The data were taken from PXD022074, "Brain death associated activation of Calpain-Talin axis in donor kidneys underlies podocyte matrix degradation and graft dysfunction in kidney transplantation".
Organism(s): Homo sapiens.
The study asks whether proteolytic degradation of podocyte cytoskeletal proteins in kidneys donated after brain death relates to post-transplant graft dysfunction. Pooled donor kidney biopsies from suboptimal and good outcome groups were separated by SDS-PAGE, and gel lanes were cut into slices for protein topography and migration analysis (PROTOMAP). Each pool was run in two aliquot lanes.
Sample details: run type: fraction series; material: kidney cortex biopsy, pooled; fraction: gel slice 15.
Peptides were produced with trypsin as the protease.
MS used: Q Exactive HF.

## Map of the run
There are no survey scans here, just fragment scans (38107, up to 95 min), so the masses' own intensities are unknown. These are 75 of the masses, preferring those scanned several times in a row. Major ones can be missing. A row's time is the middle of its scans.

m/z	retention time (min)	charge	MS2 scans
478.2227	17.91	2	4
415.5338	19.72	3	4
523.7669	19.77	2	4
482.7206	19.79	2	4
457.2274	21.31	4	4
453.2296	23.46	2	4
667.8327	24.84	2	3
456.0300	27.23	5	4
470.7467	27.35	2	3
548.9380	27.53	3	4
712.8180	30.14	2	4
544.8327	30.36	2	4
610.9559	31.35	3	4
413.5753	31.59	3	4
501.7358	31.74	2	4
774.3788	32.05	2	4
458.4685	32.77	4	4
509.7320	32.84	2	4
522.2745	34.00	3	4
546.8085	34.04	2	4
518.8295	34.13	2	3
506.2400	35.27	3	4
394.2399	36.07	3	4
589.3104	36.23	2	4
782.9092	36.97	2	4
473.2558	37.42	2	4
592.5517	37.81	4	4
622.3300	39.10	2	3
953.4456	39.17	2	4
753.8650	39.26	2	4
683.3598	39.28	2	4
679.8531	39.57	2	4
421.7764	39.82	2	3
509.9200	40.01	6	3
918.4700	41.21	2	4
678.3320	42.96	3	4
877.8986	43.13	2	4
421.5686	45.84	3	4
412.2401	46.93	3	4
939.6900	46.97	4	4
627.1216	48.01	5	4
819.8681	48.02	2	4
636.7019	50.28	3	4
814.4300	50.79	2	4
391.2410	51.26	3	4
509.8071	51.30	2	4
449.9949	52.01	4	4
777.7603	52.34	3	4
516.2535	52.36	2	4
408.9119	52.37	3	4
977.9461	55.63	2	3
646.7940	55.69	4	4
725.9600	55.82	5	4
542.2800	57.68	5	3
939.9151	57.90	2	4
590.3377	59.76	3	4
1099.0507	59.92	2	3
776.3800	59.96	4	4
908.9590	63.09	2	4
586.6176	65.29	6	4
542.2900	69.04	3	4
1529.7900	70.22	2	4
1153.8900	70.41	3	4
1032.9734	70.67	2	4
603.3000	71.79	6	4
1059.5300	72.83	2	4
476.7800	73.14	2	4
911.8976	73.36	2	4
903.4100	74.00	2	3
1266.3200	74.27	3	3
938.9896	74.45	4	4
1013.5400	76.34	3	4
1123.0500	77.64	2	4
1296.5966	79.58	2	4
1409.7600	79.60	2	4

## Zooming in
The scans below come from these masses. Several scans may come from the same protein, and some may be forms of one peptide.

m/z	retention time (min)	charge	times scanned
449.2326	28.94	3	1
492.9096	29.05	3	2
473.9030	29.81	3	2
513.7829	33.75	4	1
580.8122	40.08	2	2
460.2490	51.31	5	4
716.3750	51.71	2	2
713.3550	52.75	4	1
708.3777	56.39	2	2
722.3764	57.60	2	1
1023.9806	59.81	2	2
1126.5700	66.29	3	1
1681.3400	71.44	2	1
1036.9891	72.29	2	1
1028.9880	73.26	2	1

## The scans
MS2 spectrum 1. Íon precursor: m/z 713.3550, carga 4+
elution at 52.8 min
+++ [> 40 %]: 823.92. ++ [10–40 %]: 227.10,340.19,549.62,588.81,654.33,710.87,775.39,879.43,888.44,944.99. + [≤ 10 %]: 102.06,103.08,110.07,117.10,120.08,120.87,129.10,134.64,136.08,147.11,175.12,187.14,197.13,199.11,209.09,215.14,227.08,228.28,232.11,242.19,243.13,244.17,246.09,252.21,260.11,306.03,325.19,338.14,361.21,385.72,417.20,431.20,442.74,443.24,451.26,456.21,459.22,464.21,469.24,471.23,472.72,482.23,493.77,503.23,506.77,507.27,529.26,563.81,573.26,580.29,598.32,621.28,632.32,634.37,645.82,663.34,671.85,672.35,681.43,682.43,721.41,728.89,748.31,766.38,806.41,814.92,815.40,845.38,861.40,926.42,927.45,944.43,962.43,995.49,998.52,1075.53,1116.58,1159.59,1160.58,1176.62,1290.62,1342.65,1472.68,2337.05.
Assigned peaks: imm. E = 102.06; imm. Y = 136.08; y_1 = 175.12; int LT-CO = 187.14; int LT-H2O = 197.13; int EP-CO = 199.11; int EP-H2O = 209.09; int LT = 215.14; int EP = 227.10; a_2 = 232.11; int LE = 243.13; int MN = 246.09; b_2 = 260.11; int LEP = 340.19; y_5^2+ = 361.21; b_7^2+ = 431.20; y_3 = 451.26; int PAATD = 456.21; y_7^2+ = 469.24; int PEIM = 471.23; b_8-H2O^2+ = 472.72; b_4 = 503.23; b_9-H2O^2+ = 529.26; y_14^3+ = 549.62; y_10-NH3^2+ = 580.29; y_10^2+ = 588.81; y_11-NH3^2+ = 645.82; y_11^2+ = 654.33; y_12^2+ = 710.87; y_5 = 721.41; b_6 = 748.31; y_13-H2O^2+ = 766.38; y_13^2+ = 775.39; y_14-H2O^2+ = 814.92; y_14-NH3^2+ = 815.40; y_14^2+ = 823.92; b_7 = 861.40; y_15-H2O^2+ = 879.43; y_15^2+ = 888.44; b_8-H2O = 944.43; y_16^2+ = 944.99; b_8 = 962.43; y_17^2+ = 995.49; b_9 = 1075.53; y_10-NH3 = 1159.59; y_10 = 1176.62; y_11-NH3 = 1290.62
Best hit: VC[+57.0215]KDMNLTLEPEIMPAATDNRYIR (prob. 99%)
Protein: Aminoacylase-1 (ACY1, Q03154)

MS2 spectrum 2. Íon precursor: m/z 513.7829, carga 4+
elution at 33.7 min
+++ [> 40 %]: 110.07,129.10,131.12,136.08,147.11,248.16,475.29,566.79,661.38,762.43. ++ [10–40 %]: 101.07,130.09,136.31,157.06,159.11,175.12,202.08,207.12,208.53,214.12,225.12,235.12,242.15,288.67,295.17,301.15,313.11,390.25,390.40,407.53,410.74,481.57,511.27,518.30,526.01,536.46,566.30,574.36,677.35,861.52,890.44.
Assigned peaks: imm. Q = 101.07; imm. H = 110.07; y_1-H2O = 129.10; y_1-NH3 = 130.09; y_1 = 147.11; int SN = 202.08; int PH-CO = 207.12; int VN = 214.12; b_2-NH3 = 225.12; int PH = 235.12; b_2 = 242.15; y_2 = 248.16; int SVN = 301.15; y_4 = 475.29; y_5 = 574.36; y_6 = 661.38; b_6 = 677.35; y_7 = 762.43; y_8 = 861.52
Best hit: LQSNPHLKEGSVTSVNLTK (prob. 99%)
Protein: Aminoacylase-1 (ACY1, Q03154)

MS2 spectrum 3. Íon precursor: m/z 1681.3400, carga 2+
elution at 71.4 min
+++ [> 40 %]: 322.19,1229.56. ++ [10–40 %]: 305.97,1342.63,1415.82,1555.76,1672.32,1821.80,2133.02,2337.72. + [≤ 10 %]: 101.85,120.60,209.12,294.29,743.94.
Assigned peaks: y_2 = 322.19; y_11 = 1229.56; y_12 = 1342.63; y_14 = 1555.76; precursor-NH3^2+ = 1672.32
Best hit: EGSVTSVNLTKLEGGVAYNVIPATMSASFDFR picked at isotope +1 (prob. 40%); else EGSVTSVN[+0.9840]LTKLEGGVAYNVIPATMSASFDFR (prob. 15%)
Protein: Aminoacylase-1 (ACY1, Q03154), if the peptide is right

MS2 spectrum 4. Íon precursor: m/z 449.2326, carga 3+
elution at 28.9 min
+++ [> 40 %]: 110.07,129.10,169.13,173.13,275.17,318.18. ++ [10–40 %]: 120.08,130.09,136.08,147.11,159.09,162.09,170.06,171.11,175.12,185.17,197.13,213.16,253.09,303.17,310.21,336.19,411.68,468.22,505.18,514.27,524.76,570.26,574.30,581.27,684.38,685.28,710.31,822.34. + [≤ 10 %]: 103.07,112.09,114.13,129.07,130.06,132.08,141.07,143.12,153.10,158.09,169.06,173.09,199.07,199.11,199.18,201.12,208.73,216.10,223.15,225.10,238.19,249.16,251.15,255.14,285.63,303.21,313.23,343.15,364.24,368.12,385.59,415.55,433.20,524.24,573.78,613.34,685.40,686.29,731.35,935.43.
Assigned peaks: imm. H = 110.07; imm. R-NH3 = 112.09; y_1-NH3 = 158.09; a_2 = 171.11; y_1 = 175.12; b_2 = 199.11; y_4^2+ = 285.63; int PVL = 310.21; y_2 = 318.18; y_5^2+ = 343.15; int LLH = 364.24; int DHD = 368.12; y_6^2+ = 411.68; y_10^3+ = 415.55; y_3 = 433.20; y_7^2+ = 468.22; int HDHD = 505.18; y_8^2+ = 524.76; y_4 = 570.26; y_9^2+ = 574.30; y_6 = 822.34; y_7 = 935.43
Best hit: TPVLLHDHDE[+14.0157]R (prob. 90%)
Protein: Aminoacylase-1 (ACY1, Q03154)

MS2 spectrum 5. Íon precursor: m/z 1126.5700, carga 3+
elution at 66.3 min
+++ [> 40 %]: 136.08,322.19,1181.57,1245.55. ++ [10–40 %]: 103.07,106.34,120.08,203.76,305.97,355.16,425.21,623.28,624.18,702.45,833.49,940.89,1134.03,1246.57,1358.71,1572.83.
Assigned peaks: imm. F = 120.08; imm. Y = 136.08; y_2 = 322.19; b_4-H2O = 355.16; y_11^2+ = 623.28; y_11 = 1245.55; b_13 = 1358.71
Best hit: EGSVTSVNLTKLEGGVAYNVIPATM[+15.9949]SASFDFR picked at isotope +1 (prob. 50%); else EGSVTSVNLTKLEGGVAYN[+0.9840]VIPATM[+15.9949]SASFDFR (prob. 5%)
Protein: Aminoacylase-1 (ACY1, Q03154), if the peptide is right

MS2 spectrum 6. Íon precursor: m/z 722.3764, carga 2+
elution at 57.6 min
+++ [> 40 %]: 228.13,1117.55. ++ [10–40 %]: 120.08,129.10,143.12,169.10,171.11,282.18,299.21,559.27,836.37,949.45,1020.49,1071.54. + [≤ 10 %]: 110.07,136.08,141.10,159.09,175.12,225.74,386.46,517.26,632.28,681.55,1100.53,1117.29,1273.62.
Assigned peaks: imm. F = 120.08; int PA-CO = 141.10; a_2 = 143.12; int PA = 169.10; b_2 = 171.11; y_1 = 175.12; b_3 = 228.13; int PAL = 282.18; y_4 = 517.26; y_10^2+ = 559.27; y_5 = 632.28; y_7 = 836.37; y_8 = 949.45; y_9 = 1020.49; y_10-NH3 = 1100.53; y_10 = 1117.55; y_12 = 1273.62
Best hit: AVGVPALGFS[+27.9949]PMNR (prob. 90%)
Protein: Aminoacylase-1 (ACY1, Q03154)

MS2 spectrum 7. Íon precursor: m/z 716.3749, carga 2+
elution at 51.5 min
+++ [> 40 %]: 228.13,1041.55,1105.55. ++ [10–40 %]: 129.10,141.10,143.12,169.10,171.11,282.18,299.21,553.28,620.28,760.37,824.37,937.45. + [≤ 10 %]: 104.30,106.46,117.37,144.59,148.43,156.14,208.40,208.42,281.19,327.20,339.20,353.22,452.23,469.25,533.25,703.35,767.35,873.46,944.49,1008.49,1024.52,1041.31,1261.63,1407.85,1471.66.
Against scan 6, the neutral mass is about 12.00 Da lighter. Shared peaks include that scan's b_2 and b_3. Shifted by that mass: scan 6's y_5 to 620.28, y_7 to 824.37, y_8 to 937.45, y_9 to 1008.49, y_10 to 1105.55.
Assigned peaks: int PA-CO = 141.10; a_2 = 143.12; int PA = 169.10; b_2 = 171.11; b_3 = 228.13; int PAL = 282.18; a_4 = 299.21; b_4 = 327.20; int PALG = 339.20; y_4 = 533.25; y_10^2+ = 553.28; y_5 = 620.28; y_6-CH4SO = 703.35; y_7-CH4SO = 760.37; y_6 = 767.35; y_7 = 824.37; y_8-CH4SO = 873.46; y_8 = 937.45; y_9-CH4SO = 944.49; y_9 = 1008.49; y_10-CH4SO = 1041.55; y_10 = 1105.55; y_12 = 1261.63
Best hit: AVGVPALGFSPM[+15.9949]NR (prob. 99%)
Protein: Aminoacylase-1 (ACY1, Q03154)

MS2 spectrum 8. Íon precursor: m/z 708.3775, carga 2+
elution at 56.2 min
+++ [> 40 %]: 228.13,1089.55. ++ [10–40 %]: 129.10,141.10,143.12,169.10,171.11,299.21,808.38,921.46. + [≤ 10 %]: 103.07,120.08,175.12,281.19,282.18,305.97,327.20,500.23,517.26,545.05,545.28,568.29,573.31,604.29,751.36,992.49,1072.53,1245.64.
Against scan 7, the neutral mass is about 15.99 Da lighter. Shared peaks include scan 7's b_2, b_3 and b_4. Moved by the same mass: scan 7's y_4 to 517.26, y_5 to 604.29, y_6 to 751.36, y_7 to 808.38, y_8 to 921.46.
Assigned peaks: imm. F = 120.08; int PA-CO = 141.10; a_2 = 143.12; int PA = 169.10; b_2 = 171.11; y_1 = 175.12; b_3 = 228.13; int PAL = 282.18; a_4 = 299.21; b_4 = 327.20; y_4-NH3 = 500.23; y_4 = 517.26; y_10^2+ = 545.28; y_5 = 604.29; y_6 = 751.36; y_7 = 808.38; y_8 = 921.46; y_9 = 992.49; y_10-NH3 = 1072.53; y_10 = 1089.55; y_12 = 1245.64
Best hit: AVGVPALGFSPMNR (prob. 99%)
Protein: Aminoacylase-1 (ACY1, Q03154)

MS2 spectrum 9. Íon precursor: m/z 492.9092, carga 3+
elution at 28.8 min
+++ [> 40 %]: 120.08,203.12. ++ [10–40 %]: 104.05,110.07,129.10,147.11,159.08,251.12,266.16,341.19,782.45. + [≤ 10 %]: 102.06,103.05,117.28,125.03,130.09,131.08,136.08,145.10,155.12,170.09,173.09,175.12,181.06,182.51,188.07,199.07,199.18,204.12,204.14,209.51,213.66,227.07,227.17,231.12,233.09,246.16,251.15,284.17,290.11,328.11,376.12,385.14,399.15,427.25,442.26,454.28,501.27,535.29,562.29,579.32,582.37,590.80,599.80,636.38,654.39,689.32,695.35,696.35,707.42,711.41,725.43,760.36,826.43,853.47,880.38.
Assigned peaks: imm. E = 102.06; imm. M = 104.05; imm. H = 110.07; imm. F = 120.08; y_1-H2O = 129.10; y_1-NH3 = 130.09; int TA-CO = 145.10; y_1 = 147.11; int TA = 173.09; a_2 = 251.12; y_2 = 341.19; int MED = 376.12; y_7^2+ = 427.25; y_3 = 454.28; y_9^2+ = 535.29; y_4 = 582.37; y_10-H2O^2+ = 590.80; y_10^2+ = 599.80; y_5 = 711.41; y_6 = 782.45; y_7 = 853.47
Best hit: FMEDTAAEKLH[+57.0215]K (prob. 70%)
Protein: Aminoacylase-1 (ACY1, Q03154), if the peptide is right

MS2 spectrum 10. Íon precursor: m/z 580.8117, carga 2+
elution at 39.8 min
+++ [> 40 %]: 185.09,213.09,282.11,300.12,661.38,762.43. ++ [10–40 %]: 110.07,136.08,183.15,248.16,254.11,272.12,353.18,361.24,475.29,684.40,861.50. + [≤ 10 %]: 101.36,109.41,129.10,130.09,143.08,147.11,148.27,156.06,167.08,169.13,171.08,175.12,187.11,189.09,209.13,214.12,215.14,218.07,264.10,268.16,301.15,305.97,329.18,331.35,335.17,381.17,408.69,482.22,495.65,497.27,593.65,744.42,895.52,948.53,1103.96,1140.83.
Compared with scan 2, this peptide measures about 891.49 Da lighter. Shared peaks include that scan's y_1, y_2, y_4, y_6, y_7 and y_8.
Assigned peaks: y_1-H2O = 129.10; y_1-NH3 = 130.09; y_1 = 147.11; b_1 = 156.06; int TS-H2O = 171.08; a_2 = 185.09; int SV = 187.11; int TS = 189.09; b_2 = 213.09; int VN = 214.12; int LT = 215.14; y_2 = 248.16; a_3 = 272.12; b_3-H2O = 282.11; b_3 = 300.12; int SVN = 301.15; int NLT = 329.18; y_3 = 361.24; b_4-H2O = 381.17; y_4 = 475.29; b_5-H2O = 482.22; y_6 = 661.38; y_7-H2O = 744.42; y_7 = 762.43; y_8 = 861.50; y_9 = 948.53
Best hit: [+26.0157]-EGSVTSVNLTK (prob. 90%)
Protein: Aminoacylase-1 (ACY1, Q03154)

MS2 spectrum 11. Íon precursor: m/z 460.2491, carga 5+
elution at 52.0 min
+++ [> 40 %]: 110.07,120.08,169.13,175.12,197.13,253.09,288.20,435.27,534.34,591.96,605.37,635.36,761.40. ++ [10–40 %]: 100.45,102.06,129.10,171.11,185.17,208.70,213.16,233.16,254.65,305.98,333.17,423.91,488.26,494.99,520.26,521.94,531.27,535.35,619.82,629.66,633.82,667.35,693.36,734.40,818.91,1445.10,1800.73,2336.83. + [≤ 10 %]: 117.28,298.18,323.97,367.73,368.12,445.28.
Relative to scan 4, the neutral mass is about 951.53 Da heavier. Recurring here: scan 4's y_1. Moved by the same mass, divided by the ion's charge: scan 4's y_4^2+ to 761.40 (y_12^2+ here), y_5^2+ to 818.91 (y_13^2+ here).
Assigned peaks: imm. E = 102.06; imm. H = 110.07; imm. F = 120.08; int PV-CO = 169.13; a_2 = 171.11; y_1 = 175.12; int VL-CO = 185.17; int PV = 197.13; int VL = 213.16; int HD = 253.09; y_2 = 288.20; b_3 = 298.18; int DHD = 368.12; y_10^3+ = 423.91; y_3 = 435.27; b_13^3+ = 521.94; y_4 = 534.34; y_14^3+ = 591.96; y_5 = 605.37; y_15^3+ = 629.66; y_10^2+ = 635.36; y_16^3+ = 667.35; y_12^2+ = 761.40; y_13^2+ = 818.91
Best hit: TPVLLHDHDERLHEAVFLR (prob. 99%)
Protein: Aminoacylase-1 (ACY1, Q03154)

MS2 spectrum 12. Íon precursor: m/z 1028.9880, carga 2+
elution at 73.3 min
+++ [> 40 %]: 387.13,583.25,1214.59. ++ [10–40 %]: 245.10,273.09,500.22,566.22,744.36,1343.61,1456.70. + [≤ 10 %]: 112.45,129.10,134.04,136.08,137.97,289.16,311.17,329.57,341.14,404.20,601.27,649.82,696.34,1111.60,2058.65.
Assigned peaks: a_2 = 245.10; b_2 = 273.09; y_2 = 289.16; b_3 = 387.13; y_3 = 404.20; b_4 = 500.22; b_5-H2O = 583.25; b_5 = 601.27; b_6-H2O = 696.34; y_7 = 744.36; y_11 = 1214.59; y_12 = 1343.61; y_13 = 1456.70
Best hit: [+26.0157]-DMNLTLEPEIMPAATDNR (prob. 85%)
Protein: Aminoacylase-1 (ACY1, Q03154)

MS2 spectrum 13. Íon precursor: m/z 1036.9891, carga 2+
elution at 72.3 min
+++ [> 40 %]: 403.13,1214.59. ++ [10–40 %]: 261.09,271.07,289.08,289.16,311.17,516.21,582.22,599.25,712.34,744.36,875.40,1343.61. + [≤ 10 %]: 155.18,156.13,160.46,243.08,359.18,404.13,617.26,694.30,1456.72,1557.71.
Against scan 12, this peptide measures about 16.00 Da heavier. Recurring here: that scan's y_2, y_7, y_11, y_12 and y_13. Shifted by that mass: that scan's b_2 to 289.08, b_3 to 403.13, b_4 to 516.21, b_5 to 617.26.
Assigned peaks: a_2 = 261.09; b_2-H2O = 271.07; b_2 = 289.08; y_2 = 289.16; b_3 = 403.13; b_4 = 516.21; b_5-H2O = 599.25; b_5 = 617.26; b_6-H2O = 712.34; y_7 = 744.36; y_8 = 875.40; y_11 = 1214.59; y_12 = 1343.61; y_13 = 1456.72
Best hit: [+26.0157]-DM[+15.9949]NLTLEPEIMPAATDNR (prob. 90%)
Protein: Aminoacylase-1 (ACY1, Q03154)

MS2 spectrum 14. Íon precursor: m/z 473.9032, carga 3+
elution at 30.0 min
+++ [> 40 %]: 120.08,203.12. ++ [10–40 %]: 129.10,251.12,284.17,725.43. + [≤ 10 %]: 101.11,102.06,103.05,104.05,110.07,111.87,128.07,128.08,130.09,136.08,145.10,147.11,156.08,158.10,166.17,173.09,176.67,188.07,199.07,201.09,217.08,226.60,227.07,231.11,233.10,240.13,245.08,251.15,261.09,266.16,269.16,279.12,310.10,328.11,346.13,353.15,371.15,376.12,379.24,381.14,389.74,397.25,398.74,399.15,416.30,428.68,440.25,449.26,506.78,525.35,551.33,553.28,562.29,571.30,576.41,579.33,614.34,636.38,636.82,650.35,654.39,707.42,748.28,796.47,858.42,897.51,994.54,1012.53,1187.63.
Assigned peaks: imm. K = 101.11; imm. E = 102.06; imm. M = 104.05; imm. H = 110.07; imm. F = 120.08; y_1-H2O = 129.10; y_1-NH3 = 130.09; int TA-CO = 145.10; y_1 = 147.11; int TA = 173.09; int DT-H2O = 199.07; int AE = 201.09; int DT = 217.08; int ED-H2O = 227.07; int ME-CO = 233.10; int ED = 245.08; a_2 = 251.12; int LH = 251.15; int ME = 261.09; y_2-H2O = 266.16; b_2 = 279.12; y_2 = 284.17; int EDT-H2O = 328.11; int EDT = 346.13; int MED = 376.12; y_3-H2O = 379.24; y_7-H2O^2+ = 389.74; y_3 = 397.25; y_7^2+ = 398.74; y_8-H2O^2+ = 440.25; y_8^2+ = 449.26; y_9^2+ = 506.78; y_4 = 525.35; y_10-H2O^2+ = 562.29; y_10^2+ = 571.30; y_5-H2O = 636.38; y_11^2+ = 636.82; y_5 = 654.39; y_6-H2O = 707.42; y_6 = 725.43; y_7 = 796.47; y_8 = 897.51; y_9-H2O = 994.54; y_9 = 1012.53
Best hit: FMEDTAAEKLHK (prob. 99%)
Protein: Aminoacylase-1 (ACY1, Q03154)

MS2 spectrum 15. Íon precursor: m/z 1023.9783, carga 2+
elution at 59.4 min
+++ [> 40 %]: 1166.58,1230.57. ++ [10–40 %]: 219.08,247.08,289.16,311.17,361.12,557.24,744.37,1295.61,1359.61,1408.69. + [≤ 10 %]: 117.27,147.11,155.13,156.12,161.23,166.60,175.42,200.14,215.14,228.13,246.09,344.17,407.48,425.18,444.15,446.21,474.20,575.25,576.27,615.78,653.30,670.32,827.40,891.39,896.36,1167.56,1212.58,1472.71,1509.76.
Assigned peaks: int NL-CO = 200.14; int LT = 215.14; a_2 = 219.08; int NL = 228.13; int MN = 246.09; b_2 = 247.08; y_2 = 289.16; b_3 = 361.12; a_4 = 446.21; b_4 = 474.20; b_5-H2O = 557.24; b_5 = 575.25; y_5 = 576.27; b_6-H2O = 670.32; y_7 = 744.37; y_8-CH4SO = 827.40; y_8 = 891.39; y_11-CH4SO = 1166.58; y_11-H2O = 1212.58; y_11 = 1230.57; y_12-CH4SO = 1295.61; y_12 = 1359.61; y_13 = 1472.71
Best hit: DMNLTLEPEIM[+15.9949]PAATDNR (prob. 99%)
Protein: Aminoacylase-1 (ACY1, Q03154)

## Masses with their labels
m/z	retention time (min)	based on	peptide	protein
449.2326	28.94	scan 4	TPVLLHDHDE[+14.0157]R	ACY1
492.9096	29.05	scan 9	FMEDTAAEKLH[+57.0215]K (uncertain)	ACY1, if the peptide is right
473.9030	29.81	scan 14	FMEDTAAEKLHK	ACY1
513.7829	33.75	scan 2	LQSNPHLKEGSVTSVNLTK	ACY1
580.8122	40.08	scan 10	[+26.0157]-EGSVTSVNLTK	ACY1
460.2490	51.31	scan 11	TPVLLHDHDERLHEAVFLR	ACY1
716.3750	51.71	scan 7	AVGVPALGFSPM[+15.9949]NR	ACY1
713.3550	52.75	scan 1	VC[+57.0215]KDMNLTLEPEIMPAATDNRYIR	ACY1
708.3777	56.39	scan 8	AVGVPALGFSPMNR	ACY1
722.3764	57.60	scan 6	AVGVPALGFS[+27.9949]PMNR	ACY1
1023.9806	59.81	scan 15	DMNLTLEPEIM[+15.9949]PAATDNR	ACY1
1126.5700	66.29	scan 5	EGSVTSVNLTKLEGGVAYNVIPATM[+15.9949]SASFDFR picked at isotope +1 (uncertain)	ACY1, if the peptide is right
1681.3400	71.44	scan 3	EGSVTSVNLTKLEGGVAYNVIPATMSASFDFR picked at isotope +1 (only a guess)	ACY1, if the peptide is right
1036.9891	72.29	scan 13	[+26.0157]-DM[+15.9949]NLTLEPEIMPAATDNR	ACY1
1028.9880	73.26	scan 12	[+26.0157]-DMNLTLEPEIMPAATDNR	ACY1

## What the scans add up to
- Scans 1, 2, 4, 6, 7, 8, 10, 11, 12, 13, 14 and 15: 8 peptides of Aminoacylase-1 (ACY1, Q03154). These scans cover residues 210-221, 237-255 and 330-386 of its 408 residues. Scans 3, 5 and 9 may belong here too.